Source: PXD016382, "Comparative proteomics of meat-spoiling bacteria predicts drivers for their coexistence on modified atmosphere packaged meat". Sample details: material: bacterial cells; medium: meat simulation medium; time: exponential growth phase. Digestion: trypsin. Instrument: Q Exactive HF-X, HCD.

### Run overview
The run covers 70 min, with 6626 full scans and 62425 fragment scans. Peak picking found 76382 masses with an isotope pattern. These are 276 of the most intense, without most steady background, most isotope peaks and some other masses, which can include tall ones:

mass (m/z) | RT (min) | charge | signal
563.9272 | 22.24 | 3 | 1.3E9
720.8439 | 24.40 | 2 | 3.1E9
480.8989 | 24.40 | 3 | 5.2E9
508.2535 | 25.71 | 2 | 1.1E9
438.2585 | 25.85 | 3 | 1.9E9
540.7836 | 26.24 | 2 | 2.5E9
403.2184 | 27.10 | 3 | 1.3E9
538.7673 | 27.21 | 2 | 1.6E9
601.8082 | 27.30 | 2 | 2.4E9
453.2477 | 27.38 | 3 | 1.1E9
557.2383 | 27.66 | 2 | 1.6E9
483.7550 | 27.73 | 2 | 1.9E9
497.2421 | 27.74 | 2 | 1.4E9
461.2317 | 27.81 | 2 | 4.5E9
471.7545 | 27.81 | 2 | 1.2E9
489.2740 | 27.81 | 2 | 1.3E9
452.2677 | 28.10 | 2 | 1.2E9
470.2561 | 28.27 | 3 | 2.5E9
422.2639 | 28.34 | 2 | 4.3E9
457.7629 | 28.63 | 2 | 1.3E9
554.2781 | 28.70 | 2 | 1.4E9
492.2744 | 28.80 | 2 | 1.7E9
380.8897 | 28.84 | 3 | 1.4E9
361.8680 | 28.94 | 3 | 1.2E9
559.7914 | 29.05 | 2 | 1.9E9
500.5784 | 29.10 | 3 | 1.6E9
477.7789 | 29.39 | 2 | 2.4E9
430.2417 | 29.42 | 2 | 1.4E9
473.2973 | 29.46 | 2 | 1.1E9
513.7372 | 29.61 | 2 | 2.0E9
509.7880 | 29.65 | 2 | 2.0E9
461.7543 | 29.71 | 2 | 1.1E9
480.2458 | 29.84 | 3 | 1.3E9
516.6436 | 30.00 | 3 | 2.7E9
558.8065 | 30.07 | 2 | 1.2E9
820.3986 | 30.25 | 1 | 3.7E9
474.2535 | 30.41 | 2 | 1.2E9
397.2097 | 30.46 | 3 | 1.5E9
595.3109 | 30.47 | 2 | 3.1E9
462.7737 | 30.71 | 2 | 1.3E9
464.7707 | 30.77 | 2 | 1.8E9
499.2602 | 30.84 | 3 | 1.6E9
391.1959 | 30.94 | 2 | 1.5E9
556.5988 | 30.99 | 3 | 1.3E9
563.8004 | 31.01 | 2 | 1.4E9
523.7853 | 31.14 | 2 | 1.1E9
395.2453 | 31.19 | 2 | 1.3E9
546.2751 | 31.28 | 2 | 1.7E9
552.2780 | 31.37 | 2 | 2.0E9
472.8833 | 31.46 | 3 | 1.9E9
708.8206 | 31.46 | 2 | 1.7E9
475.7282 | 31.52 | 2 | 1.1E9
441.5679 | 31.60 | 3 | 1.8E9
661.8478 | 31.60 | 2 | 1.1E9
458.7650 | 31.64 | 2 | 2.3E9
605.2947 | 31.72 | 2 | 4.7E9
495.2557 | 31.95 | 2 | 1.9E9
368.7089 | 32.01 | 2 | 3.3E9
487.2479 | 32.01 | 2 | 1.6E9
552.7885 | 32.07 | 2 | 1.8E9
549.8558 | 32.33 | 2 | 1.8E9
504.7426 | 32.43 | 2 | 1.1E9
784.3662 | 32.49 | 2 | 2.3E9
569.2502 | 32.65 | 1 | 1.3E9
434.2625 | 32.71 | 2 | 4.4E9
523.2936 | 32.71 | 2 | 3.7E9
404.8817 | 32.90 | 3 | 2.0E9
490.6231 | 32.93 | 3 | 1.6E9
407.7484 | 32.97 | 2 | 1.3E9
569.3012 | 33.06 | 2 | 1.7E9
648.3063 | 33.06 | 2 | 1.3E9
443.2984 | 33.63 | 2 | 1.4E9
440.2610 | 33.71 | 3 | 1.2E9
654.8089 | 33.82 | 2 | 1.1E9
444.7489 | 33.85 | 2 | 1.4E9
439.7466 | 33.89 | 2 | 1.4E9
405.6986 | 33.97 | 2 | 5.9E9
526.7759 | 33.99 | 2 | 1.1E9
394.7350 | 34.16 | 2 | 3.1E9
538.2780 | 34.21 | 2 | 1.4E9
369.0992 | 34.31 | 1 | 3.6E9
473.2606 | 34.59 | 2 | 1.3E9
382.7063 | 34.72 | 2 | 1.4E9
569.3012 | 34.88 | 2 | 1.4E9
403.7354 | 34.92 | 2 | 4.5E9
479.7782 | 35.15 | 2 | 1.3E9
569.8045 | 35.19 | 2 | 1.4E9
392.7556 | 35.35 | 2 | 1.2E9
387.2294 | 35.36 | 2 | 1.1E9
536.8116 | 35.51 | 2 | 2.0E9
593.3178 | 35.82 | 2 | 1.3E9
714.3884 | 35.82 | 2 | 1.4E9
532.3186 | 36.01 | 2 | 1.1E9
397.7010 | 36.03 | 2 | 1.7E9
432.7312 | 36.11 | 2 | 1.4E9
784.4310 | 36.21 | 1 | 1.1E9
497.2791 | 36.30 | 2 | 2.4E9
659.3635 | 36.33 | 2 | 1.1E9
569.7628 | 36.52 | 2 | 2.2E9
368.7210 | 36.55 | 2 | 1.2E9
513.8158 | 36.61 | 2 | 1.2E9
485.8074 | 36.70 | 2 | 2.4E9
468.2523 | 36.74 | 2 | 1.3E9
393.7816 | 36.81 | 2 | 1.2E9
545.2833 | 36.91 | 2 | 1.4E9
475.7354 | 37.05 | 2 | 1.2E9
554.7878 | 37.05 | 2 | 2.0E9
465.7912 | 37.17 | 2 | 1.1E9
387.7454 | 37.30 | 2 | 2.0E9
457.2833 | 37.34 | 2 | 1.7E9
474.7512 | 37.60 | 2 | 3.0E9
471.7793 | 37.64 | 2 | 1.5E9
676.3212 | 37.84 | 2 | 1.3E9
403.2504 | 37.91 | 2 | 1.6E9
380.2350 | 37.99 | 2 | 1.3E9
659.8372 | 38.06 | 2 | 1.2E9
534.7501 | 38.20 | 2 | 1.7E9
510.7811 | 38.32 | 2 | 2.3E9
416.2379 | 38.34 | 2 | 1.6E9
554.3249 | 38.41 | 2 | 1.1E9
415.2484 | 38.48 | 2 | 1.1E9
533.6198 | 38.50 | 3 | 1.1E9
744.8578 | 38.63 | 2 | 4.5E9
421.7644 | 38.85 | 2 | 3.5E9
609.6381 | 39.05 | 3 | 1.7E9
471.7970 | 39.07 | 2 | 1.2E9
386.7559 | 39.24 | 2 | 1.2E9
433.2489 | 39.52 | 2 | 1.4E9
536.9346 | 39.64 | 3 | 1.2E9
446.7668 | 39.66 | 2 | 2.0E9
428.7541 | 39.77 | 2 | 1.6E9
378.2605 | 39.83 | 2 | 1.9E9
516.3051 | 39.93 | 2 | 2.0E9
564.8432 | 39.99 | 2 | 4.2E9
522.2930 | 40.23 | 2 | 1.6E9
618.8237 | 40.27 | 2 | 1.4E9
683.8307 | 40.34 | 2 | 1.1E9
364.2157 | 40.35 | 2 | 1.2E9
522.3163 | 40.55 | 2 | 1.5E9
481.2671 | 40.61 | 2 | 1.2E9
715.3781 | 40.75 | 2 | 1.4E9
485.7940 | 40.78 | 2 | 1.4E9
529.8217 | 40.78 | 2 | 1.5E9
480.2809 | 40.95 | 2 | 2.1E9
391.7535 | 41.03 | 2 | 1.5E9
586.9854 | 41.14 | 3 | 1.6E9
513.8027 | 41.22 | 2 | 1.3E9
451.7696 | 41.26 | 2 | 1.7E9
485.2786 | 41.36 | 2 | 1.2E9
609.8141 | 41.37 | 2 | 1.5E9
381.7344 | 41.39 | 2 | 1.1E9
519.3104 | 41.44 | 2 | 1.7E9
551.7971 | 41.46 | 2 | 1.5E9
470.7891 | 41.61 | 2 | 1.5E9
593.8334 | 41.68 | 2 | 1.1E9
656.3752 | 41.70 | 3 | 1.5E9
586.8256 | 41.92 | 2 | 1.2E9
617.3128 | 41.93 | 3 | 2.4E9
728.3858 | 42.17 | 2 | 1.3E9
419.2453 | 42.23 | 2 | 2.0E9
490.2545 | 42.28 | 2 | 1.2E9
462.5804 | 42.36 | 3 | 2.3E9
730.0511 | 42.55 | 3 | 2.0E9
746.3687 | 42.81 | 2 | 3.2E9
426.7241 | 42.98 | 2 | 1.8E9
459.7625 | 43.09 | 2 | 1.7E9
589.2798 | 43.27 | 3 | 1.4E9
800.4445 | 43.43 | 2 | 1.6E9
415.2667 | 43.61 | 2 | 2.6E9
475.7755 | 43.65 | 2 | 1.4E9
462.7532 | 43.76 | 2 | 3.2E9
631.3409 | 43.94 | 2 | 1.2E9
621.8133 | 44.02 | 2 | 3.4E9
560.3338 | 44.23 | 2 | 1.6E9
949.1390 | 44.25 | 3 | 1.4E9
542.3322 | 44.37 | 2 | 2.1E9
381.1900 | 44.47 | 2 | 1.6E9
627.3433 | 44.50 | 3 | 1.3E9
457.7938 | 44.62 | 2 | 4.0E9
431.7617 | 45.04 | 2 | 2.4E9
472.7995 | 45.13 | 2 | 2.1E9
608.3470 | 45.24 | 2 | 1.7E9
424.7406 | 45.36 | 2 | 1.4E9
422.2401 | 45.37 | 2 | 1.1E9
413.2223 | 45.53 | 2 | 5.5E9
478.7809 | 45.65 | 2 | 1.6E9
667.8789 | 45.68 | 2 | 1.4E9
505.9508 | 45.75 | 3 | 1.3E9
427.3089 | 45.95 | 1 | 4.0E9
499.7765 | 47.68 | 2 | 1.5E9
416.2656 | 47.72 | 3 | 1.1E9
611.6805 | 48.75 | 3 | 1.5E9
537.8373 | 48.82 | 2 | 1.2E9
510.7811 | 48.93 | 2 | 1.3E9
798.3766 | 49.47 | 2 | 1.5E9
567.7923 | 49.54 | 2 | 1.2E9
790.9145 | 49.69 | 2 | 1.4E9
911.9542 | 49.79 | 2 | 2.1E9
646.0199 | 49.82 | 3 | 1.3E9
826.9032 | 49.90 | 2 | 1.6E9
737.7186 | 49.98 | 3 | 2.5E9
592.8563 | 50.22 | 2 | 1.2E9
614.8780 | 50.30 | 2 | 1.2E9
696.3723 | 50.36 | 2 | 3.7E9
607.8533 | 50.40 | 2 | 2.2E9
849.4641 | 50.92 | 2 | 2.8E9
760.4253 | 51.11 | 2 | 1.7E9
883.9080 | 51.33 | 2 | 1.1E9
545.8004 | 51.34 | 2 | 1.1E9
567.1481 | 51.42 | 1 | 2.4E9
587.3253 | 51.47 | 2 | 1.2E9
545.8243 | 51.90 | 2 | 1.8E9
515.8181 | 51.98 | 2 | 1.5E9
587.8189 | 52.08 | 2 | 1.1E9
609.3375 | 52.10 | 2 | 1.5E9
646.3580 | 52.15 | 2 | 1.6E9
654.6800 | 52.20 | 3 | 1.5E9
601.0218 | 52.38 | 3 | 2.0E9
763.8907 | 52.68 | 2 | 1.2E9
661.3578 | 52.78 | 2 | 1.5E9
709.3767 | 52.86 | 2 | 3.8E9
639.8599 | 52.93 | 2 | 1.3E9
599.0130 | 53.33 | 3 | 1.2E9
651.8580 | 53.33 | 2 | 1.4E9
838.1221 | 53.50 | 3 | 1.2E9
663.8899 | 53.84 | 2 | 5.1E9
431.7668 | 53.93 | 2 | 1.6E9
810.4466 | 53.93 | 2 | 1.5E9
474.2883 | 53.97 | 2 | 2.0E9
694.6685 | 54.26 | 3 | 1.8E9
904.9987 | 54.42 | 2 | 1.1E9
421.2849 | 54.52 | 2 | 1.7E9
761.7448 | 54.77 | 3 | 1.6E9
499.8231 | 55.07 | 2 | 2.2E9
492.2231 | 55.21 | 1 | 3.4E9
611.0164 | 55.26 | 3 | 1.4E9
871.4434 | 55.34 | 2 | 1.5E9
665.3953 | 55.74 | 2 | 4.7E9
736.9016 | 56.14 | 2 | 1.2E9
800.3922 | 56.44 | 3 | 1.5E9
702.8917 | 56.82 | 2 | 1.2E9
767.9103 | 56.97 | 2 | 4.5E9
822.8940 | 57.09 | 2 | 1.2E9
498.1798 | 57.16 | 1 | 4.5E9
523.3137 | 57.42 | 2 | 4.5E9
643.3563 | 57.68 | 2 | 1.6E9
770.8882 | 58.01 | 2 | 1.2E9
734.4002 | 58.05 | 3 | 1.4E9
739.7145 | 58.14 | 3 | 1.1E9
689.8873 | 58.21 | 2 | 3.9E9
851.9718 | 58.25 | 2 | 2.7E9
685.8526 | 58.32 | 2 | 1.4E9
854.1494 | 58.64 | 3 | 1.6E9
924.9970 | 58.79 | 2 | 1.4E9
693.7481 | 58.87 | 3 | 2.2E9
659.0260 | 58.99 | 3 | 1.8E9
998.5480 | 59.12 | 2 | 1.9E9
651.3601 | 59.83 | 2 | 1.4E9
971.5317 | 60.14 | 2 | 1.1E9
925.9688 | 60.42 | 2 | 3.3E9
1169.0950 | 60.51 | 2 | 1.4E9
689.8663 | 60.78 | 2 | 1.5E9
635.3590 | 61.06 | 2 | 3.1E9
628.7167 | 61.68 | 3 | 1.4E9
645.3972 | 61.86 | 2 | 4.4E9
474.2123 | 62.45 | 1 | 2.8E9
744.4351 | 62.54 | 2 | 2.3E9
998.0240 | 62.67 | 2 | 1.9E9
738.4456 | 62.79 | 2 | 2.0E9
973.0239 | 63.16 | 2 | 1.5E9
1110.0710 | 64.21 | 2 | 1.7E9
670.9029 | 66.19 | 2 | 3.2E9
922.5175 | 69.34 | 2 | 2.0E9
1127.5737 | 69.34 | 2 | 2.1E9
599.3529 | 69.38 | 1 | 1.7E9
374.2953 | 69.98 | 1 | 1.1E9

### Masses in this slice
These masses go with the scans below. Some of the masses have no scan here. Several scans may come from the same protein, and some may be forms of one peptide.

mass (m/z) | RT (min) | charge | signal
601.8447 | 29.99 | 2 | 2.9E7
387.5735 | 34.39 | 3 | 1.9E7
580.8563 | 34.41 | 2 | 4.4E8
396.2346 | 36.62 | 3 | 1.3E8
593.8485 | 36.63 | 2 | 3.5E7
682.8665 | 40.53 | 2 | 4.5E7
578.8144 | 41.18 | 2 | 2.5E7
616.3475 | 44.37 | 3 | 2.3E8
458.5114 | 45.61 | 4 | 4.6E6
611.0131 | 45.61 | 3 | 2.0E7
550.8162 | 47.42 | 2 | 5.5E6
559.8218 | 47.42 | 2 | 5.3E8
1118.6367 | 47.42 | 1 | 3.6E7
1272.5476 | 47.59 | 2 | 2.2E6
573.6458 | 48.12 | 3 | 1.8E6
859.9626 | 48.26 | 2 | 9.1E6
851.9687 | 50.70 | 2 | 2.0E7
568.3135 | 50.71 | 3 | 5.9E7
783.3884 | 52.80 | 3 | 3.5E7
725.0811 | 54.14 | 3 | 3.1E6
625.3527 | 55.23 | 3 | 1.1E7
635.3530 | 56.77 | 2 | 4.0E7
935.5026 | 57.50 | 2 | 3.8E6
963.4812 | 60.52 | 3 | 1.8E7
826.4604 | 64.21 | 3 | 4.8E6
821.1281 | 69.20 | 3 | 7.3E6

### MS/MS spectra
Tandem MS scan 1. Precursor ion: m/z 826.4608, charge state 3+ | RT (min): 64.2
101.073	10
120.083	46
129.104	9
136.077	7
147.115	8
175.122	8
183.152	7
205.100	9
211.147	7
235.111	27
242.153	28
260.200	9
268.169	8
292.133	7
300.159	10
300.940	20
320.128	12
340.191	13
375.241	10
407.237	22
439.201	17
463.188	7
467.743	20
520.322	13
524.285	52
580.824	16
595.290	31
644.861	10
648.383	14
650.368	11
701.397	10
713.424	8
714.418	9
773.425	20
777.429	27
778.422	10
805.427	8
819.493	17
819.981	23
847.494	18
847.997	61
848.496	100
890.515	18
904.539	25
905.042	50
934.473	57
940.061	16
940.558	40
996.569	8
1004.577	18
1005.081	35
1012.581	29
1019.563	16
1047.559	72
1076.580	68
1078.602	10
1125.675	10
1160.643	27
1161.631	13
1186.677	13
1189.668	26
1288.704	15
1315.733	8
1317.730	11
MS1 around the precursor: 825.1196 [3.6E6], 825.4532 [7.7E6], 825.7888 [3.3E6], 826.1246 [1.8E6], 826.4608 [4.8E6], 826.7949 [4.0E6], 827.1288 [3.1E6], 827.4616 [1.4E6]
Peaks accounted for: 147.115 is y1; 260.200 is y2; 407.237 is y3; 520.322 is y4; 648.383 is y5; 777.429 is y6; 890.515 is y7; 1019.563 is y8; 1076.580 is y9; 1189.668 is y10; 1317.730 is y11; 595.290 is b6; 805.427 is b8; 934.473 is b9; 467.743 is b9++; 1047.559 is b10; 524.285 is b10++; 1160.643 is b11; 580.824 is b11++; 1288.704 is b12; 644.861 is b12++; 701.397 is b13++; 129.104 is y1-H2O; 713.424 is y6-CH4SO; 1012.581 is y9-CH4SO; 650.368 is y11-H2O++; 183.152 is PL-CO internal; 211.147 is PL internal; 242.153 is IQ internal; 300.159 is LGE internal; 340.191 is PLE internal; 101.073 is immonium Q
Peptide call: GTDHLAPLELIQLGEIEQLM[Oxidation]LK (0.99)
Protein: Glutathione biosynthesis bifunctional protein GshAB (gshAB, A0AAW9KDN7)

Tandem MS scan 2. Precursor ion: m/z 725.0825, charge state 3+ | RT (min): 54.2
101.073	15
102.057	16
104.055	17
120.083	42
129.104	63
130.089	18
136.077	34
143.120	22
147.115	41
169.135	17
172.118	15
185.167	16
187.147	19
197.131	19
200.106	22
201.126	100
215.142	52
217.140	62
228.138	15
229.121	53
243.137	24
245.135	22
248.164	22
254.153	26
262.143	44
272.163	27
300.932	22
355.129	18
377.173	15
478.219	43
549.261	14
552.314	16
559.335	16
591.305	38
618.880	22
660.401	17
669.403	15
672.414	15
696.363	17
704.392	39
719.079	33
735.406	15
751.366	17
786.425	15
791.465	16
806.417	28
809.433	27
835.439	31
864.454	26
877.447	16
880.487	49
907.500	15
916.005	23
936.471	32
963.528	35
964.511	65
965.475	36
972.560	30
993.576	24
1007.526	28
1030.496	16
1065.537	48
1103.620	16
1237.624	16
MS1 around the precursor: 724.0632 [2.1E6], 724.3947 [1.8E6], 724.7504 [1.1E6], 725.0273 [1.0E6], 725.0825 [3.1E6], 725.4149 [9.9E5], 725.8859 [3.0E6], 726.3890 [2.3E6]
Peaks accounted for: 147.115 is y1; 262.143 is y2; 377.173 is y3; 478.219 is y4; 591.305 is y5; 704.392 is y6; 835.439 is y7; 936.471 is y8; 1007.526 is y9; 1237.624 is y11; 916.005 is y16++; 972.560 is y17++; 229.121 is b2; 618.880 is b11++; 669.403 is b12++; 791.465 is b14++; 129.104 is y1-H2O; 130.089 is y1-NH3; 907.500 is y16-NH3++; 660.401 is b12-H2O++; 201.126 is a2; 719.079 is precursor-NH3+++; 102.057 is immonium E; 104.055 is immonium M
Peptide call: DIIKRPVITEATMLITDDK with an M+1 precursor (0.99)
Protein: Large ribosomal subunit protein uL23 (rplW, A0AAW9JV42)

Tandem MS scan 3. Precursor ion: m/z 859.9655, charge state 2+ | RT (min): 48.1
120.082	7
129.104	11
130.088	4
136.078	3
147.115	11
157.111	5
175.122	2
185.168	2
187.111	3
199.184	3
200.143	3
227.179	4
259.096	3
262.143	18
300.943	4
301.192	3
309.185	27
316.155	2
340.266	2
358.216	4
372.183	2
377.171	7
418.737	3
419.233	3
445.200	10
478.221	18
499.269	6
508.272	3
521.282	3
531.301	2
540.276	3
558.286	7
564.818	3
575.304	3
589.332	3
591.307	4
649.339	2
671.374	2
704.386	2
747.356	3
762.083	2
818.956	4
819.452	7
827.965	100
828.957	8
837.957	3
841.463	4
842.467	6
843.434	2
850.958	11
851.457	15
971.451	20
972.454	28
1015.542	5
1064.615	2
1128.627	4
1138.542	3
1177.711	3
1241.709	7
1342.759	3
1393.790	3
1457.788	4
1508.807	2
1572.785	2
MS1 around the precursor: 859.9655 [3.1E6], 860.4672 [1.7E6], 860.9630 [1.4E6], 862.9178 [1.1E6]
Peaks accounted for: 147.115 is y1; 262.143 is y2; 377.171 is y3; 478.221 is y4; 591.307 is y5; 704.386 is y6; 1015.542 is b9; 508.272 is b9++; 1128.627 is b10; 564.818 is b10++; 1241.709 is b11; 1342.759 is b12; 1457.788 is b13; 129.104 is y1-H2O; 130.088 is y1-NH3; 499.269 is b9-H2O++; 1177.711 is b11-CH4SO; 1393.790 is b13-CH4SO; 1508.807 is b14-CH4SO; 827.965 is precursor-CH4SO++; 850.958 is precursor-H2O++; 851.457 is precursor-NH3++; 445.200 is ITDD internal
Peptide call: RPVITEATM[Oxidation]LITDDK (0.90)
Protein: Large ribosomal subunit protein uL23 (rplW, A0AAW9JV42)

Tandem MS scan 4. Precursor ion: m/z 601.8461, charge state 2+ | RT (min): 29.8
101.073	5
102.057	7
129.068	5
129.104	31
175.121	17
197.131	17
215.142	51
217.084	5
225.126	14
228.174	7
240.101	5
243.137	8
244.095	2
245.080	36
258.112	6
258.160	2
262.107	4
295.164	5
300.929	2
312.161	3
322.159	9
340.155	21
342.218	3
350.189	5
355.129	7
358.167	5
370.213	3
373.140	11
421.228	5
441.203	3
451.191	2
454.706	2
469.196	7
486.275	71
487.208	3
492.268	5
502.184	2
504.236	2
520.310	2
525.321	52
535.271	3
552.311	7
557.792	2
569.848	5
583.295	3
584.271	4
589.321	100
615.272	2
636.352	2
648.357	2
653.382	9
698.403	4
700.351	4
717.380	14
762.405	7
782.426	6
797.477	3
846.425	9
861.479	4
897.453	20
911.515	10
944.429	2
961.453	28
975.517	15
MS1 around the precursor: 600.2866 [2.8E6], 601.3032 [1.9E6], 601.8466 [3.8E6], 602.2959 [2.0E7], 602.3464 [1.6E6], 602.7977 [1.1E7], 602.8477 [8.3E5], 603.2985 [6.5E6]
Peaks accounted for: 175.121 is y1; 535.271 is y4; 648.357 is y5; 762.405 is y6; 861.479 is y7; 975.517 is y8; 552.311 is y9++; 228.174 is b2; 342.218 is b3; 698.403 is y6-CH4SO; 797.477 is y7-CH4SO; 911.515 is y8-CH4SO; 520.310 is y9-CH4SO++; 569.848 is precursor-CH4SO++
Peptide call: VKNVNIM[Oxidation]NVR (0.90)
Protein: Large ribosomal subunit protein uL23 (rplW, A0AAW9JV42)
Probable co-eluting peptide: EIDEQPAVM[Oxidation]R [z=2] - 243.137 is b2; 322.159 is y2; 358.167 is b3; 421.228 is y3; 487.208 is b4; 492.268 is y4; 589.321 is y5; 615.272 is b5; 717.380 is y6; 846.425 is y7; 961.453 is y8

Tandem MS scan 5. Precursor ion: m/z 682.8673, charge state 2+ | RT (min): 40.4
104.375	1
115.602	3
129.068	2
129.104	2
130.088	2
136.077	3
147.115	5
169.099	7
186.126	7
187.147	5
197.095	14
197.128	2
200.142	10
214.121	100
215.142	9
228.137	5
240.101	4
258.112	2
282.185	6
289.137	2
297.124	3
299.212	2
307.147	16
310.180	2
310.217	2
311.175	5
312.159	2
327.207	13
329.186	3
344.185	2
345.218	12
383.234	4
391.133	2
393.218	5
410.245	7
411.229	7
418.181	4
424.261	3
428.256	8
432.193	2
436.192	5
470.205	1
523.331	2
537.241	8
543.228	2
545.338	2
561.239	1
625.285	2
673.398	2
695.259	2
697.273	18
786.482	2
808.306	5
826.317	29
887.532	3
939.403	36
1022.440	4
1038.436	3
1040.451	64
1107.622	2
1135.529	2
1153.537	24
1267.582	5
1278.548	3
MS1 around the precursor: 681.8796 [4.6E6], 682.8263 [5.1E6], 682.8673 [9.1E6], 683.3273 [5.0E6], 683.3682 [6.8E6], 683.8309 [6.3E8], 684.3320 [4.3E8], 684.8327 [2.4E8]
Peaks accounted for: 147.115 is y1; 345.218 is y3; 545.338 is y5; 673.398 is y6; 786.482 is y7; 887.532 is y8; 1107.622 is y10; 258.112 is b2; 129.104 is y1-H2O; 130.088 is y1-NH3; 327.207 is y3-H2O; 240.101 is b2-H2O; 297.124 is b3-H2O; 561.239 is b5-H2O; 136.077 is immonium Y
Peptide call: EQGYTIQSIPTK (0.90)
Protein: Glutathione biosynthesis bifunctional protein GshAB (gshAB, A0AAW9KDN7)
Probable co-eluting peptide: VNITLEC[Carbamidomethyl]TEC[Carbamidomethyl]K [z=2] - 214.121 is b2; 307.147 is y2; 428.256 is b4; 436.192 is y3; 537.241 is y4; 697.273 is y5; 826.317 is y6; 939.403 is y7; 1040.451 is y8; 1153.537 is y9; 1267.582 is y10

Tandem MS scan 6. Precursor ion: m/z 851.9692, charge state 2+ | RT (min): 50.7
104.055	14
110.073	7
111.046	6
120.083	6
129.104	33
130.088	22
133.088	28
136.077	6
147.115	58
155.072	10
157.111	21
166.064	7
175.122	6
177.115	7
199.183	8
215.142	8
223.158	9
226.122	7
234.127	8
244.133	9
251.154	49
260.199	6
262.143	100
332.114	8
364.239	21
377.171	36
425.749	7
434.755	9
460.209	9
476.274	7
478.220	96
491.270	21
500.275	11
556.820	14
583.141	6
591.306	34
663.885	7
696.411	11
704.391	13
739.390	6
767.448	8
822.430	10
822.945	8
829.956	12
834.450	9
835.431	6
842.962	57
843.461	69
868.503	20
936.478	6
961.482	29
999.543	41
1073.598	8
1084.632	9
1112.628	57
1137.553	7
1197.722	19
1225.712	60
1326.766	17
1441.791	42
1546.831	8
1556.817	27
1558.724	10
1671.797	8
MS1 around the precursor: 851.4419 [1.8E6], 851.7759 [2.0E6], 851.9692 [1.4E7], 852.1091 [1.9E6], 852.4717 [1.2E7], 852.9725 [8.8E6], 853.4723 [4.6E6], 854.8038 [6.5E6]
Against scan 3, the neutral mass is about 15.99 Da lighter. The peaks in common include scan 3's y1, y2, y3, y4, y5 and y6. Moved by the same mass, divided by the ion's charge: that scan's b9 to 999.543, b9++ to 500.275, b10 to 1112.628, b10++ to 556.820, b11 to 1225.712.
Peaks accounted for: 147.115 is y1; 262.143 is y2; 377.171 is y3; 478.220 is y4; 591.306 is y5; 704.391 is y6; 835.431 is y7; 936.478 is y8; 1546.831 is y14; 696.411 is b6; 767.448 is b7; 868.503 is b8; 434.755 is b8++; 999.543 is b9; 500.275 is b9++; 1112.628 is b10; 556.820 is b10++; 1225.712 is b11; 1326.766 is b12; 663.885 is b12++; 1441.791 is b13; 1556.817 is b14; 129.104 is y1-H2O; 130.088 is y1-NH3; 244.133 is y2-H2O; 460.209 is y4-H2O; 425.749 is b8-H2O++; 491.270 is b9-H2O++; 1084.632 is a10; 1197.722 is a11; 842.962 is precursor-H2O++; 843.461 is precursor-NH3++; 215.142 is IT internal; 332.114 is TDD internal; 104.055 is immonium M
Peptide call: RPVITEATMLITDDK (0.99)
Protein: Large ribosomal subunit protein uL23 (rplW, A0AAW9JV42)

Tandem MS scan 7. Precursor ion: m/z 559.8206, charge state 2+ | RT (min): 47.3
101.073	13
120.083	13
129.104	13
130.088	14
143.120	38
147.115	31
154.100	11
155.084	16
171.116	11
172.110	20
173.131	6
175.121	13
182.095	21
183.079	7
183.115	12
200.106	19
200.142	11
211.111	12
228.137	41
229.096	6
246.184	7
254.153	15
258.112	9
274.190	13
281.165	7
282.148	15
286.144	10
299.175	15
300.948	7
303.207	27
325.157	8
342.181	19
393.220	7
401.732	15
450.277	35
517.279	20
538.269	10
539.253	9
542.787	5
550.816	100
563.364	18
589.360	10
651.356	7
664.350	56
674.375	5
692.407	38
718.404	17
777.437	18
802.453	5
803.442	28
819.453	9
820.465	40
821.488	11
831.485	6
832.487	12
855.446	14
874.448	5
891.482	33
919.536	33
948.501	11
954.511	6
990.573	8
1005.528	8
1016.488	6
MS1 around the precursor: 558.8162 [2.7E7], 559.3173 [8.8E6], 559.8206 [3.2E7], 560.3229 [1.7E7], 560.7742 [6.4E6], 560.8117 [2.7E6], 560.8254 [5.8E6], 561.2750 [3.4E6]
Peaks accounted for: 147.115 is y1; 246.184 is y2; 303.207 is y3; 450.277 is y4; 563.364 is y5; 692.407 is y6; 820.465 is y7; 919.536 is y8; 990.573 is y9; 200.106 is b2; 299.175 is b3; 129.104 is y1-H2O; 130.088 is y1-NH3; 802.453 is y7-H2O; 803.442 is y7-NH3; 401.732 is y7-H2O++; 182.095 is b2-H2O; 183.079 is b2-NH3; 281.165 is b3-H2O; 282.148 is b3-NH3; 538.269 is b5-H2O; 539.253 is b5-NH3; 651.356 is b6-H2O; 855.446 is b8-H2O; 954.511 is b9-H2O; 101.073 is a1; 172.110 is a2; 550.816 is precursor-H2O++; 143.120 is AV-CO internal; 171.116 is AV internal; 200.142 is VQ-CO internal; 228.137 is VQ internal; 258.112 is QE internal; 120.083 is immonium F
Peptide call: QAVQEIFGVK (0.99)
Protein: Large ribosomal subunit protein uL23 (rplW, A0AAW9JV42)

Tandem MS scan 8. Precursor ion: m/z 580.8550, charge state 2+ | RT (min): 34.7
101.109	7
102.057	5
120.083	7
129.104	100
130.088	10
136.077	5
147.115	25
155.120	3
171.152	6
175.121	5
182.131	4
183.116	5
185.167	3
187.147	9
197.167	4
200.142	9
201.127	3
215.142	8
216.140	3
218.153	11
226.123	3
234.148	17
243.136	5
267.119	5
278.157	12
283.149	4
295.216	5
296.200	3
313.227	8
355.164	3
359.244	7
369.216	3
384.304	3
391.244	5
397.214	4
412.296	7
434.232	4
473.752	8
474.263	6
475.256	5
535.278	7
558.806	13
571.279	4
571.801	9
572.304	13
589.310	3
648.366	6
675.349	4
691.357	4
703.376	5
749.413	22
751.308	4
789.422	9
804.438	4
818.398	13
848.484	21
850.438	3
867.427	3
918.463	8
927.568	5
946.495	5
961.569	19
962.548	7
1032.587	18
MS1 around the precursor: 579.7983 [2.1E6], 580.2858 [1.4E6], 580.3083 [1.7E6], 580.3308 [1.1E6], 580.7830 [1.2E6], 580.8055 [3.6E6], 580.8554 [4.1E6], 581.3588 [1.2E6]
Peaks accounted for: 147.115 is y1; 234.148 is y2; 434.232 is y4; 535.278 is y5; 648.366 is y6; 749.413 is y7; 848.484 is y8; 961.569 is y9; 200.142 is b2; 313.227 is b3; 412.296 is b4; 927.568 is b9; 129.104 is y1-H2O; 130.088 is y1-NH3; 216.140 is y2-H2O; 182.131 is b2-H2O; 183.116 is b2-NH3; 295.216 is b3-H2O; 296.200 is b3-NH3; 101.109 is a1; 384.304 is a4; 102.057 is immonium E
Peptide call: KAIVTLTAESK (0.99)
Protein: Large ribosomal subunit protein uL23 (rplW, A0AAW9JV42)

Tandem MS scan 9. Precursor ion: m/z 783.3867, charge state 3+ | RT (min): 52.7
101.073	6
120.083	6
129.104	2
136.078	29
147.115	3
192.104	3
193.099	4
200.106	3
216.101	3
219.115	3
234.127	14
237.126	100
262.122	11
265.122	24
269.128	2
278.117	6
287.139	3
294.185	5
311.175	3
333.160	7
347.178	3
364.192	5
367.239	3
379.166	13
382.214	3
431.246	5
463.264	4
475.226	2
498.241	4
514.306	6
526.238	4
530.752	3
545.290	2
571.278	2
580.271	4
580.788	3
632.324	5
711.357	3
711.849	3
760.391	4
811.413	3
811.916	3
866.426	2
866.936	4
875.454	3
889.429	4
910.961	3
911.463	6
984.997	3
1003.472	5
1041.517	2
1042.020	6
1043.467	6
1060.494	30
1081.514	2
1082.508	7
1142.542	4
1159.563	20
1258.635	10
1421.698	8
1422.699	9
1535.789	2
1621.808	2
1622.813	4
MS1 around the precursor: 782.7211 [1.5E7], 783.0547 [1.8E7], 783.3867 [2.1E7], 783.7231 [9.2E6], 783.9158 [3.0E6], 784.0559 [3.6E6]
Peaks accounted for: nothing assigned
Peptide call: no peptide assigned

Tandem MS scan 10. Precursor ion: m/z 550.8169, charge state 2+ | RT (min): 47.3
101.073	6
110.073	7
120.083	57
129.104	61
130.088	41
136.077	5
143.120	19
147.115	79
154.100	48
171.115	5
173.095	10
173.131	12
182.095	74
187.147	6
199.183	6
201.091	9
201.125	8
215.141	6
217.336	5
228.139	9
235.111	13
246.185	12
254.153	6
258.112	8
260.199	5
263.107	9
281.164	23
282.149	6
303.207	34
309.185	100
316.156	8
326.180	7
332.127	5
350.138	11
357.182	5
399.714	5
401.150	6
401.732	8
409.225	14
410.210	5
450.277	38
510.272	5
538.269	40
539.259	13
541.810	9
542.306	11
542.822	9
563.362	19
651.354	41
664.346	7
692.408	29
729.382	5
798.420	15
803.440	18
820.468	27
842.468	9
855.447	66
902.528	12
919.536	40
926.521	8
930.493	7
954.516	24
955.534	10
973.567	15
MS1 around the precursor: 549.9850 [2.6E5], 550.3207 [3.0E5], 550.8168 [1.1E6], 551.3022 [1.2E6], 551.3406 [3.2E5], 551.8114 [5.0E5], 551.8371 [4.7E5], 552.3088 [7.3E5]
Peaks accounted for: nothing assigned
Peptide call: no confident match

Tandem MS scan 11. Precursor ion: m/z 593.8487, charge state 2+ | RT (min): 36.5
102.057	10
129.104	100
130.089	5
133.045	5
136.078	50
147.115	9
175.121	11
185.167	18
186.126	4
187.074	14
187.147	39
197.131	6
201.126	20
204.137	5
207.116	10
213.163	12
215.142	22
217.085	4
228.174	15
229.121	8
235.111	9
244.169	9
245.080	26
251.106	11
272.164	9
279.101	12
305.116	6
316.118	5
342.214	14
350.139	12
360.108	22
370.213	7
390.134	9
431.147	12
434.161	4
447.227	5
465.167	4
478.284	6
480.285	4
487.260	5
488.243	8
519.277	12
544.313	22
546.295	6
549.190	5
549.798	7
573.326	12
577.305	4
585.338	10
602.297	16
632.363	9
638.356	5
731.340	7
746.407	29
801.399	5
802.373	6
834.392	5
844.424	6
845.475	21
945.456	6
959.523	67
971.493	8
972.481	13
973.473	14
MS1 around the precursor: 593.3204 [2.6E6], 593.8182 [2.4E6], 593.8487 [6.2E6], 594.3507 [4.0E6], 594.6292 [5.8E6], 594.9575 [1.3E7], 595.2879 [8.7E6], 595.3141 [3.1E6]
Against scan 4, the neutral mass is about 15.99 Da lighter. Recurring here: scan 4's b2, b3 and y1. Moved by the same mass: scan 4's y4 to 519.277, y5 to 632.363, y6 to 746.407, y7 to 845.475, y8 to 959.523.
Peaks accounted for: 175.121 is y1; 519.277 is y4; 632.363 is y5; 746.407 is y6; 845.475 is y7; 959.523 is y8; 544.313 is y9++; 228.174 is b2; 342.214 is b3; 585.338 is precursor-NH3++
Peptide call: VKNVNIMNVR (0.99)
Protein: Large ribosomal subunit protein uL23 (rplW, A0AAW9JV42)
Probable co-eluting peptide: IVEIEPSENR [z=2] - 213.163 is b2; 602.297 is y5; 731.340 is y6; 844.424 is y7; 973.473 is y8

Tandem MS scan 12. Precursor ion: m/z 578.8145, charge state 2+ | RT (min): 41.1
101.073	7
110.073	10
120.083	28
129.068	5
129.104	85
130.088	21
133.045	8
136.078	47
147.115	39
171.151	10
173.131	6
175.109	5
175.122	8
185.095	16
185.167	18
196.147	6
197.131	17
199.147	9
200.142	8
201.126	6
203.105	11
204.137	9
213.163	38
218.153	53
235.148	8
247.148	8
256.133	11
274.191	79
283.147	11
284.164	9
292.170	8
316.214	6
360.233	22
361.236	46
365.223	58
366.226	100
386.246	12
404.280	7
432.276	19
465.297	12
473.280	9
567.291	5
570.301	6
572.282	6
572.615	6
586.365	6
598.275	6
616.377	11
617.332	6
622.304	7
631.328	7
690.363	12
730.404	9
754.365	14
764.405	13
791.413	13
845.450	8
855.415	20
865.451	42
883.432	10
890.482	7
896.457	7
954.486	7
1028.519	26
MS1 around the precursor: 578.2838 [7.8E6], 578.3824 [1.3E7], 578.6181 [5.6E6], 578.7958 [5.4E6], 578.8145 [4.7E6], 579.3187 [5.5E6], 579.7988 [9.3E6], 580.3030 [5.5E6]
Peaks accounted for: 175.122 is y1; 274.191 is y2; 617.332 is y5; 764.405 is y6; 865.451 is y7; 1028.519 is y8; 292.170 is b2; 883.432 is b7; 365.223 is a3; 570.301 is precursor-NH3++; 120.083 is immonium F; 136.078 is immonium Y
Peptide call: KYTFEVDVR (0.99)
Protein: Large ribosomal subunit protein uL23 (rplW, A0AAW9JV42)

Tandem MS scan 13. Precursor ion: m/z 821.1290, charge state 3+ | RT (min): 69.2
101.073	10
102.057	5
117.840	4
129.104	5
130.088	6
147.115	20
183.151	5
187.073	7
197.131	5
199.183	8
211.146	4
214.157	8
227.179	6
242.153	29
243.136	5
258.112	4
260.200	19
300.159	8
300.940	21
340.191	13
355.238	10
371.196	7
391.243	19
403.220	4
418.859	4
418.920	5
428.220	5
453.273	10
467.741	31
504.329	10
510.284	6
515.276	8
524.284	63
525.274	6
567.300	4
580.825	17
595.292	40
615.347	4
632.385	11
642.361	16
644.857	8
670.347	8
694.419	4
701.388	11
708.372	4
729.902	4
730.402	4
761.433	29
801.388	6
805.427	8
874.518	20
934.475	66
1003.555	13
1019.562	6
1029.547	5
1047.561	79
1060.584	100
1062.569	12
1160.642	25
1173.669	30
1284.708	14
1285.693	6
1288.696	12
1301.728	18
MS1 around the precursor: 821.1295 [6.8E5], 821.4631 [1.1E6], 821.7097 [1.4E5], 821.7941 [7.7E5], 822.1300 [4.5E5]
Against scan 1, the neutral mass is about 16.00 Da lighter. Recurring here: scan 1's b10, b10++, b11, b11++, b12, b12++, y1 and y2. Shifted by that mass: that scan's y3 to 391.243, y4 to 504.329, y5 to 632.385, y6 to 761.433, y7 to 874.518.
Peaks accounted for: 147.115 is y1; 260.200 is y2; 391.243 is y3; 504.329 is y4; 632.385 is y5; 761.433 is y6; 874.518 is y7; 1003.555 is y8; 1060.584 is y9; 1173.669 is y10; 1301.728 is y11; 595.292 is b6; 805.427 is b8; 403.220 is b8++; 934.475 is b9; 467.741 is b9++; 1047.561 is b10; 524.284 is b10++; 1160.642 is b11; 580.825 is b11++; 1288.696 is b12; 644.857 is b12++; 129.104 is y1-H2O; 130.088 is y1-NH3; 1284.708 is y11-NH3; 642.361 is y11-H2O++; 1029.547 is b10-H2O; 515.276 is b10-H2O++; 1019.562 is a10; 183.151 is PL-CO internal; 187.073 is GE internal; 199.183 is LI-CO internal; 211.146 is PL internal; 214.157 is IQ-CO internal; 227.179 is LI internal; 242.153 is IQ internal; 243.136 is LE internal; 258.112 is EQ internal; 300.159 is LGE internal; 340.191 is PLE internal; 355.238 is LIQ internal; 371.196 is IEQ internal; 428.220 is QLGE internal; 453.273 is PLEL internal; 694.419 is PLELIQ internal; 101.073 is immonium Q; 102.057 is immonium E
Peptide call: GTDHLAPLELIQLGEIEQLMLK (0.99)
Protein: Glutathione biosynthesis bifunctional protein GshAB (gshAB, A0AAW9KDN7)

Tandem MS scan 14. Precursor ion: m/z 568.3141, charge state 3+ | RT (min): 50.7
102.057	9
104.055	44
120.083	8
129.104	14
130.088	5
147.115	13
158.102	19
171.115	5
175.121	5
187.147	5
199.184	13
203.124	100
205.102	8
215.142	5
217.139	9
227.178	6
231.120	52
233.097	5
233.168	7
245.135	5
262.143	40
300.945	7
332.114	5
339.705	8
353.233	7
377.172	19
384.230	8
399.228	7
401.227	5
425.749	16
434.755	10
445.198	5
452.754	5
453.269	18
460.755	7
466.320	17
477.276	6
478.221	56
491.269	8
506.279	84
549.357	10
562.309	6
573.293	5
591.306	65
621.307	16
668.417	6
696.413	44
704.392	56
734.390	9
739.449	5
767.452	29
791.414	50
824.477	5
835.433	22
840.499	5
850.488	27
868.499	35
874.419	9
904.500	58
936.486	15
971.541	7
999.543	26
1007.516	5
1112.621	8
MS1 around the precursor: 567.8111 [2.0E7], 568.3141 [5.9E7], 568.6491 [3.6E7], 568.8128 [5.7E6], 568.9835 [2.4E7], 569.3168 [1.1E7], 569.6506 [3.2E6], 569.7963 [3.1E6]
The same neutral mass as scan 6, in a different charge state and at about the same time. The peaks in common include that scan's y1, y2, y3, y4, y5, y6, y7 and y8.
Peaks accounted for: 147.115 is y1; 262.143 is y2; 377.172 is y3; 478.221 is y4; 591.306 is y5; 704.392 is y6; 835.433 is y7; 936.486 is y8; 1007.516 is y9; 353.233 is b3; 466.320 is b4; 696.413 is b6; 767.452 is b7; 384.230 is b7++; 868.499 is b8; 434.755 is b8++; 999.543 is b9; 1112.621 is b10; 129.104 is y1-H2O; 130.088 is y1-NH3; 573.293 is y5-H2O; 549.357 is b5-H2O; 339.705 is b6-H2O++; 850.488 is b8-H2O; 425.749 is b8-H2O++; 491.269 is b9-H2O++; 668.417 is a6; 840.499 is a8; 971.541 is a9; 562.309 is precursor-H2O+++; 187.147 is IT-CO internal; 199.184 is LI-CO internal; 205.102 is TM-CO internal; 215.142 is IT internal; 217.139 is ML-CO internal; 227.178 is LI internal; 233.097 is TM internal; 245.135 is ML internal; 332.114 is TDD internal; 445.198 is ITDD internal; 102.057 is immonium E; 104.055 is immonium M
Peptide call: RPVITEATMLITDDK (0.99)
Protein: Large ribosomal subunit protein uL23 (rplW, A0AAW9JV42)
Probable co-eluting peptide: MVLGLDPAYR [z=2] - 175.121 is y1; 231.120 is b2; 401.227 is b4; 506.279 is y4; 621.307 is y5; 734.390 is y6; 791.414 is y7; 904.500 is y8

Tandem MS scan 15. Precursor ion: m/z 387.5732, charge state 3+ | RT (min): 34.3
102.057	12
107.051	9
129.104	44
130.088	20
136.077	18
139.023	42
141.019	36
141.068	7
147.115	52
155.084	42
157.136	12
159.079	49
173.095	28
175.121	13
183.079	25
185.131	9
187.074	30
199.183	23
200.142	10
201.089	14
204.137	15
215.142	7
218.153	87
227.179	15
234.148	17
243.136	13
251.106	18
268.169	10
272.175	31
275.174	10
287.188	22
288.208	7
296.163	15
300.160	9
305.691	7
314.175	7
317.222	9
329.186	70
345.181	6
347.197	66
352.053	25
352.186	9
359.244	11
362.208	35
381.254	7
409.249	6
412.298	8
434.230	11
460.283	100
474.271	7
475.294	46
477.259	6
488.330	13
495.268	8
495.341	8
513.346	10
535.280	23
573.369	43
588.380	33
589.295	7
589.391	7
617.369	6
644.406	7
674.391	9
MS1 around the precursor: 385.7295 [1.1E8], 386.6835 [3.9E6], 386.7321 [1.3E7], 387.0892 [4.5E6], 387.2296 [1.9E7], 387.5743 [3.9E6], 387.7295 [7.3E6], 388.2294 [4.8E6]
The same neutral mass as scan 8, in a different charge state and at about the same time. Recurring here: that scan's b2, b4, y1, y2, y4 and y5.
Peaks accounted for: 147.115 is y1; 234.148 is y2; 434.230 is y4; 535.280 is y5; 200.142 is b2; 412.298 is b4; 513.346 is b5; 129.104 is y1-H2O; 130.088 is y1-NH3; 345.181 is y3-H2O; 173.095 is y3-H2O++; 495.341 is b5-H2O; 102.057 is immonium E
Peptide call: KAIVTLTAESK (0.90)
Protein: Large ribosomal subunit protein uL23 (rplW, A0AAW9JV42)
Probable co-eluting peptide: EALLEAK [z=2] - 201.089 is b2; 218.153 is y2; 314.175 is b3; 347.197 is y3; 460.283 is y4; 573.369 is y5; 644.406 is y6

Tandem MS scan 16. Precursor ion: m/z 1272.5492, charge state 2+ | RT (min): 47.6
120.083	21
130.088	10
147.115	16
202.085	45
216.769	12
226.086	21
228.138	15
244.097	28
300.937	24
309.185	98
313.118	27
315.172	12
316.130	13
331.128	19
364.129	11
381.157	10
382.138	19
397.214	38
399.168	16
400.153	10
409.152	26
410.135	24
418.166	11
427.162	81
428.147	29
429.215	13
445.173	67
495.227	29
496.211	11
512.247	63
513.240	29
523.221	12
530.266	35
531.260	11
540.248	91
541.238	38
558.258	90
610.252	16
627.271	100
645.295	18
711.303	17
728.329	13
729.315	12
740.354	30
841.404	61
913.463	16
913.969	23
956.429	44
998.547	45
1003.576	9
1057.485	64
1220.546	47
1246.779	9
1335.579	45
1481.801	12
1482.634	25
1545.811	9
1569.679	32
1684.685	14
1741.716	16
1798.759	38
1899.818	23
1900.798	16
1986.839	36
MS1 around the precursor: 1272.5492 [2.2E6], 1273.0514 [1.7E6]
Peaks accounted for: 147.115 is y1; 397.214 is y3; 512.247 is y4; 627.271 is y5; 740.354 is y6; 841.404 is y7; 956.429 is y8; 1057.485 is y9; 1220.546 is y10; 1335.579 is y11; 1482.634 is y12; 1569.679 is y13; 1684.685 is y14; 1741.716 is y15; 1798.759 is y16; 1986.839 is y18; 244.097 is b2; 331.128 is b3; 445.173 is b4; 558.258 is b5; 645.295 is b6; 130.088 is y1-NH3; 610.252 is y5-NH3; 226.086 is b2-H2O; 313.118 is b3-H2O; 427.162 is b4-H2O; 428.147 is b4-NH3; 540.248 is b5-H2O; 541.238 is b5-NH3; 728.329 is b7-H2O; 729.315 is b7-NH3; 1899.818 is b18-H2O; 1900.798 is b18-NH3; 530.266 is a5; 202.085 is NS internal; 228.138 is NI internal; 315.172 is SNI internal; 316.130 is NSN internal; 429.215 is NSNI internal; 120.083 is immonium F
Peptide call: ENSNISTGGDSFDYTDTIDDSYK (0.99)
Protein: Glutathione biosynthesis bifunctional protein GshAB (gshAB, A0AAW9KDN7)

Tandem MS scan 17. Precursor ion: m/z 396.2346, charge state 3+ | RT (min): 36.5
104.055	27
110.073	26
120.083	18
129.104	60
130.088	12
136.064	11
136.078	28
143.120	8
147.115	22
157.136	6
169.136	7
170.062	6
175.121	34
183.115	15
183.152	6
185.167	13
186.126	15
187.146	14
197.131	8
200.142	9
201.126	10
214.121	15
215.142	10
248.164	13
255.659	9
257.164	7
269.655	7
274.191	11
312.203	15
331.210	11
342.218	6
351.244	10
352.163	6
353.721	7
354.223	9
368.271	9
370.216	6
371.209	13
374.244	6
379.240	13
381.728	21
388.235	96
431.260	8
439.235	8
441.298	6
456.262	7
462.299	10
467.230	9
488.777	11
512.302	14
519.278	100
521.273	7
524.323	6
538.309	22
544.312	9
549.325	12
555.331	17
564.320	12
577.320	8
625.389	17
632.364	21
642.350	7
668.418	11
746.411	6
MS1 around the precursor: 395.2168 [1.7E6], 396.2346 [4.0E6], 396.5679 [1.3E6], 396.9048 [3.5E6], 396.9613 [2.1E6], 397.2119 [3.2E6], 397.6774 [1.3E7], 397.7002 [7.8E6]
Same neutral mass as scan 11, in a different charge state and at about the same time. Shared peaks include that scan's b3, y1, y4, y5, y6 and y9++.
Peaks accounted for: 175.121 is y1; 274.191 is y2; 388.235 is y3; 519.278 is y4; 632.364 is y5; 746.411 is y6; 544.312 is y9++; 342.218 is b3; 555.331 is b5; 668.418 is b6; 257.164 is y2-NH3; 371.209 is y3-NH3; 538.309 is b5-NH3; 269.655 is b5-NH3++; 456.262 is KNVN internal; 104.055 is immonium M
Peptide call: VKNVNIMNVR (0.99)
Protein: Large ribosomal subunit protein uL23 (rplW, A0AAW9JV42)

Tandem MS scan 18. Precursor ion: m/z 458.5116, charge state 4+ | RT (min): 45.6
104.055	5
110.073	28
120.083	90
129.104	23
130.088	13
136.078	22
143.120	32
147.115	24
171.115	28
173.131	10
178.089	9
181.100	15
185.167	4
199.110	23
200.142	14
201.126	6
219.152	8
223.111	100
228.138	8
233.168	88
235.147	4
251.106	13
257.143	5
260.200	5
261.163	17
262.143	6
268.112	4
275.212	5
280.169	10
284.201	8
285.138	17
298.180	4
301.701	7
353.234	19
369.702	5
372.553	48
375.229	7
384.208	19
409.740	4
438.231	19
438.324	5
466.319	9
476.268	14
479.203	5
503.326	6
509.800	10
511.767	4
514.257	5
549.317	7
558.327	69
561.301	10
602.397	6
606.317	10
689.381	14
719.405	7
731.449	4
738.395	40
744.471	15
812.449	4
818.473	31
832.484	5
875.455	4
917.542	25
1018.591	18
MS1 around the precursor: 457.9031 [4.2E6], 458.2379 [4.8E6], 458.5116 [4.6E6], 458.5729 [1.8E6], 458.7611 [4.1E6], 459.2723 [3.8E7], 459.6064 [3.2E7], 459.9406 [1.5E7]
Compared with scan 6, this peptide measures about 128.09 Da heavier. The peaks in common include scan 6's y1. Shifted by that mass: scan 6's y4 to 606.317 (y5 here), y5 to 719.405 (y6 here), y6 to 832.484 (y7 here).
Peaks accounted for: 147.115 is y1; 275.212 is y2; 606.317 is y5; 719.405 is y6; 832.484 is y7; 353.234 is b3; 466.319 is b4; 129.104 is y1-H2O; 130.088 is y1-NH3; 438.324 is a4; 104.055 is immonium M
Peptide call: RPVITEATMLITDDKK (0.90)
Protein: Large ribosomal subunit protein uL23 (rplW, A0AAW9JV42)
Probable co-eluting peptide: FLPTVSEVKLDK [z=3] - 261.163 is b2; 262.143 is y2; 375.229 is y3; 503.326 is y4; 602.397 is y5; 818.473 is y7; 917.542 is y8; 1018.591 is y9

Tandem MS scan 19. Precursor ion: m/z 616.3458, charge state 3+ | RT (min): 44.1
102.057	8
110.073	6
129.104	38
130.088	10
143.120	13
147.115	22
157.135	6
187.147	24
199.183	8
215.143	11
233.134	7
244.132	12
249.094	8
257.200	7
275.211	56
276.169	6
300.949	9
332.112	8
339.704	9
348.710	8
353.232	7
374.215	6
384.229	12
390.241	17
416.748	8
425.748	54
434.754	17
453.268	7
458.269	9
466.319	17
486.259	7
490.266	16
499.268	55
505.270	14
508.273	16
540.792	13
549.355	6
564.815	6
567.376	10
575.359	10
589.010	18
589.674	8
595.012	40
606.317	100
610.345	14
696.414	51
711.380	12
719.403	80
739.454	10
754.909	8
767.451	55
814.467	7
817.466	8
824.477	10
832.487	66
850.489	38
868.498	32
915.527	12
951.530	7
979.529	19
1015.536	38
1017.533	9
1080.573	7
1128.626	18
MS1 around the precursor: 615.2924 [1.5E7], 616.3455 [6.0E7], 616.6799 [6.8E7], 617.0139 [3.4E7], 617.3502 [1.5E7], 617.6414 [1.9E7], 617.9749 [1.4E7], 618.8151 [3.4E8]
Compared with scan 18, this peptide measures about 16.00 Da heavier. The peaks in common include scan 18's b3, b4, y1, y2, y5, y6 and y7.
Peaks accounted for: 147.115 is y1; 275.211 is y2; 390.241 is y3; 505.270 is y4; 606.317 is y5; 719.403 is y6; 832.487 is y7; 416.748 is y7++; 979.529 is y8; 490.266 is y8++; 1080.573 is y9; 540.792 is y9++; 353.232 is b3; 466.319 is b4; 696.414 is b6; 348.710 is b6++; 767.451 is b7; 384.229 is b7++; 868.498 is b8; 434.754 is b8++; 1015.536 is b9; 508.273 is b9++; 1128.626 is b10; 564.815 is b10++; 129.104 is y1-H2O; 130.088 is y1-NH3; 257.200 is y2-H2O; 244.132 is y4-H2O++; 915.527 is y8-CH4SO; 458.269 is y8-CH4SO++; 549.355 is b5-H2O; 339.704 is b6-H2O++; 850.489 is b8-H2O; 425.748 is b8-H2O++; 499.268 is b9-H2O++; 739.454 is a7; 595.012 is precursor-CH4SO+++; 610.345 is precursor-H2O+++; 187.147 is IT-CO internal; 215.143 is IT internal; 249.094 is TM[Oxidation] internal; 332.112 is TDD internal; 374.215 is M[Oxidation]LI internal; 102.057 is immonium E
Peptide call: RPVITEATM[Oxidation]LITDDKK (0.99)
Protein: Large ribosomal subunit protein uL23 (rplW, A0AAW9JV42)

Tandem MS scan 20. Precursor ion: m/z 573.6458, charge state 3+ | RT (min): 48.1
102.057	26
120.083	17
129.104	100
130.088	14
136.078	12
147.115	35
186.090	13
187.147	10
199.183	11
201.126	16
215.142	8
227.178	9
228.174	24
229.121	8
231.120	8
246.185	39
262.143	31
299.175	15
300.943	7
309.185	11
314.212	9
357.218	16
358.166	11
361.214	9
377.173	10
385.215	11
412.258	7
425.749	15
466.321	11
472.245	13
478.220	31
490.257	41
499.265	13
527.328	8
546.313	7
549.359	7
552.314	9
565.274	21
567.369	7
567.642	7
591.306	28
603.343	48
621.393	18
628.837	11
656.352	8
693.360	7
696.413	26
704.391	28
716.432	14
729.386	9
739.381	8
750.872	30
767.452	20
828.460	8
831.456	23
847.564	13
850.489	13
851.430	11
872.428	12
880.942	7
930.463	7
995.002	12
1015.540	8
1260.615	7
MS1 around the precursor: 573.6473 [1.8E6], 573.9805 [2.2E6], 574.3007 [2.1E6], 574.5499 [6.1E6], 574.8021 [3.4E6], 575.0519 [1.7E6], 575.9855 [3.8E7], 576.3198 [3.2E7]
Same neutral mass as scan 3, at another charge and at about the same time. The peaks in common include that scan's b9, y1, y2, y3, y4, y5 and y6.
Peaks accounted for: 147.115 is y1; 262.143 is y2; 377.173 is y3; 478.220 is y4; 591.306 is y5; 704.391 is y6; 851.430 is y7; 466.321 is b4; 567.369 is b5; 696.413 is b6; 767.452 is b7; 1015.540 is b9; 129.104 is y1-H2O; 130.088 is y1-NH3; 549.359 is b5-H2O; 850.489 is b8-H2O; 425.749 is b8-H2O++; 499.265 is b9-H2O++; 552.314 is precursor-CH4SO+++; 567.642 is precursor-H2O+++; 314.212 is VIT internal; 102.057 is immonium E
Peptide call: RPVITEATM[Oxidation]LITDDK (0.99)
Protein: Large ribosomal subunit protein uL23 (rplW, A0AAW9JV42)

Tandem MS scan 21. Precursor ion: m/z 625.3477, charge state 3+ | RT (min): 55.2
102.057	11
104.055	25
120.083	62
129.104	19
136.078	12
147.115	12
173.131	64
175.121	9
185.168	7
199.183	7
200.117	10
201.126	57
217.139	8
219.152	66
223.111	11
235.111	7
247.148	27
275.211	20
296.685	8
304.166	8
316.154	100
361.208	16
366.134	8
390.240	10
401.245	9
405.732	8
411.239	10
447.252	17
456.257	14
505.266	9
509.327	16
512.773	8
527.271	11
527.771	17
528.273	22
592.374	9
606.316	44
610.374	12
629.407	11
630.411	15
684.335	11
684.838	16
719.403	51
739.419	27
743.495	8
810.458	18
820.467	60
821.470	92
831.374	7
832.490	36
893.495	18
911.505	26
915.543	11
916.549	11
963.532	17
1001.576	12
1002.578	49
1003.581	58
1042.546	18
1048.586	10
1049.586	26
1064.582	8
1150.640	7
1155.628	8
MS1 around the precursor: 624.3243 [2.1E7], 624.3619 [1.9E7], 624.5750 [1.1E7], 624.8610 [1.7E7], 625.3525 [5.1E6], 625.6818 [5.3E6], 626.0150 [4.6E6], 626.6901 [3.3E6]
Relative to scan 18, this peptide measures about 43.00 Da heavier. Recurring here: that scan's y1, y2, y5, y6 and y7. Shifted by that mass: that scan's b4 to 509.327.
Peaks accounted for: 147.115 is y1; 275.211 is y2; 390.240 is y3; 505.266 is y4; 606.316 is y5; 719.403 is y6; 832.490 is y7; 963.532 is y8; 1064.582 is y9; 200.117 is b1; 509.327 is b4; 610.374 is b5; 739.419 is b6; 810.458 is b7; 405.732 is b7++; 911.505 is b8; 456.257 is b8++; 1042.546 is b9; 1155.628 is b10; 129.104 is y1-H2O; 296.685 is b5-H2O++; 361.208 is b6-H2O++; 893.495 is b8-H2O; 447.252 is b8-H2O++; 512.773 is b9-H2O++; 102.057 is immonium E; 104.055 is immonium M
Peptide call: [Carbamyl]-RPVITEATMLITDDKK (0.65)
Protein: Large ribosomal subunit protein uL23 (rplW, A0AAW9JV42), if the peptide is right

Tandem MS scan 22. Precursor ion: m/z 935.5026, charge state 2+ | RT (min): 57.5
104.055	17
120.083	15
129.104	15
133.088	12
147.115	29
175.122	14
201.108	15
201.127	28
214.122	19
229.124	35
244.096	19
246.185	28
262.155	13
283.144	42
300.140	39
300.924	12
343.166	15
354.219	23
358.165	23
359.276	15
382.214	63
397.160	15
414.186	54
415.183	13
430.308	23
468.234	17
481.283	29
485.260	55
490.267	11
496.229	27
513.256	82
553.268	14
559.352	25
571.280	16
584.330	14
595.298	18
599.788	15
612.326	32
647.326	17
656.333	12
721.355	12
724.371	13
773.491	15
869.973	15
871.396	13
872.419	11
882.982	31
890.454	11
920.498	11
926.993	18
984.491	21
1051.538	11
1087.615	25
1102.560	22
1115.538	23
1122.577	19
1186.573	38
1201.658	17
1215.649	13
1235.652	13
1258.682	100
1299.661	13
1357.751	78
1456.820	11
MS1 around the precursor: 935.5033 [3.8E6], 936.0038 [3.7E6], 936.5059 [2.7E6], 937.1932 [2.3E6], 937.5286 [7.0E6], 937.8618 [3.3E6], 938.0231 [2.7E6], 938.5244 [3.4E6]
Peaks accounted for: 147.115 is y1; 246.185 is y2; 430.308 is y4; 559.352 is y5; 773.491 is y7; 1087.615 is y10; 1201.658 is y11; 1258.682 is y12; 1357.751 is y13; 1456.820 is y14; 300.140 is b3; 414.186 is b4; 513.256 is b5; 612.326 is b6; 129.104 is y1-H2O; 397.160 is b4-NH3; 496.229 is b5-NH3; 595.298 is b6-NH3; 201.108 is a2; 485.260 is a5; 584.330 is a6; 926.993 is precursor-NH3++; 214.122 is NV internal; 283.144 is PAN internal; 382.214 is PANV internal; 481.283 is PANVV internal; 104.055 is immonium M
Peptide call: MPANVVGNGEQTIEALVK (0.99)
Protein: Glutathione biosynthesis bifunctional protein GshAB (gshAB, A0AAW9KDN7)
Probable co-eluting peptide: EVVNEIAMLM[Oxidation]AYEVSR [z=2] - 175.122 is y1; 229.124 is b2; 262.155 is y2; 490.267 is y4; 571.280 is b5; 724.371 is y6; 984.491 is y8; 1115.538 is y9; 1186.573 is y10; 1299.661 is y11

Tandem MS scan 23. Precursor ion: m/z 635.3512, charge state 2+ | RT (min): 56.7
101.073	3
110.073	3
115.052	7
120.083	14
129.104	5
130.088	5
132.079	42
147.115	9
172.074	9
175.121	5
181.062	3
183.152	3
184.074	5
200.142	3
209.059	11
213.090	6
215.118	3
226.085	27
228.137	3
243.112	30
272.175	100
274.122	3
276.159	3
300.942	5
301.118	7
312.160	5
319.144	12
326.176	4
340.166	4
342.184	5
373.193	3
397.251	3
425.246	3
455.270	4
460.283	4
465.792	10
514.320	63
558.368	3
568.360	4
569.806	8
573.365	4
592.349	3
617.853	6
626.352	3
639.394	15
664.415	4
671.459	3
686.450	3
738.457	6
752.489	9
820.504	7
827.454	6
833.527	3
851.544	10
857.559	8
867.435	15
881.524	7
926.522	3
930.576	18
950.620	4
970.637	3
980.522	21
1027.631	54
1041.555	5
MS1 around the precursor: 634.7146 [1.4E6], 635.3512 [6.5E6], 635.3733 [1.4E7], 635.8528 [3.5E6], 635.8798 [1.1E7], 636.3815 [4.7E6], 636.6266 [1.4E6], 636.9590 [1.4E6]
Peaks accounted for: 147.115 is y1; 664.415 is y6; 820.504 is y8; 129.104 is y1-H2O; 130.088 is y1-NH3; 626.352 is precursor-H2O++; 120.083 is immonium F
Peptide call: STNFGVGISIFK (0.90)
Protein: Glutathione biosynthesis bifunctional protein GshAB (gshAB, A0AAW9KDN7)

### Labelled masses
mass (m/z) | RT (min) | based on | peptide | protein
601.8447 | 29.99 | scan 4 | VKNVNIM[Oxidation]NVR | rplW
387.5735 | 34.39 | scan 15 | KAIVTLTAESK | rplW
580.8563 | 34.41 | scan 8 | KAIVTLTAESK | rplW
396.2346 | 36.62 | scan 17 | VKNVNIMNVR | rplW
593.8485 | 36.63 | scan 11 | VKNVNIMNVR | rplW
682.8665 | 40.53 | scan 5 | EQGYTIQSIPTK | gshAB
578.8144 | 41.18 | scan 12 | KYTFEVDVR | rplW
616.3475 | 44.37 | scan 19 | RPVITEATM[Oxidation]LITDDKK | rplW
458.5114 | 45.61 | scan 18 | RPVITEATMLITDDKK | rplW
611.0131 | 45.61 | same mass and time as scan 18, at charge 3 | RPVITEATMLITDDKK | rplW
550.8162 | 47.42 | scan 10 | unknown | -
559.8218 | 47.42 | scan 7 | QAVQEIFGVK | rplW
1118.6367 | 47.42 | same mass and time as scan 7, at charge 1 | QAVQEIFGVK | rplW
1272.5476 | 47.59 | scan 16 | ENSNISTGGDSFDYTDTIDDSYK | gshAB
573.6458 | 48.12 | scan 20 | RPVITEATM[Oxidation]LITDDK | rplW
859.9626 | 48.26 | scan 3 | RPVITEATM[Oxidation]LITDDK | rplW
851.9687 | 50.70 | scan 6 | RPVITEATMLITDDK | rplW
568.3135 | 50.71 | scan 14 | RPVITEATMLITDDK | rplW
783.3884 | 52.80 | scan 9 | unknown | -
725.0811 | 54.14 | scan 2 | DIIKRPVITEATMLITDDK with an M+1 precursor | rplW
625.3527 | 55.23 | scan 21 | [Carbamyl]-RPVITEATMLITDDKK (uncertain) | rplW, if the peptide is right
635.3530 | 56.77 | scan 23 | STNFGVGISIFK | gshAB
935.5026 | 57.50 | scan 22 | MPANVVGNGEQTIEALVK | gshAB
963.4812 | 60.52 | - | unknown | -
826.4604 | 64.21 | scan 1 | GTDHLAPLELIQLGEIEQLM[Oxidation]LK | gshAB
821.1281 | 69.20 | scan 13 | GTDHLAPLELIQLGEIEQLMLK | gshAB

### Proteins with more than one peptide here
- Scans 1, 5, 13, 16, 22 and 23: 5 peptides of Glutathione biosynthesis bifunctional protein GshAB (gshAB, A0AAW9KDN7). These scans cover residues 534-545, 594-611, 620-653 and 661-683 of its 758 residues.
- Scans 2, 3, 4, 6, 7, 8, 11, 12, 14, 15, 17, 18, 19 and 20: 7 peptides of Large ribosomal subunit protein uL23 (rplW, A0AAW9JV42). These scans cover residues 5-32, 40-59 and 77-87 of its 94 residues. Scan 21 may belong here too.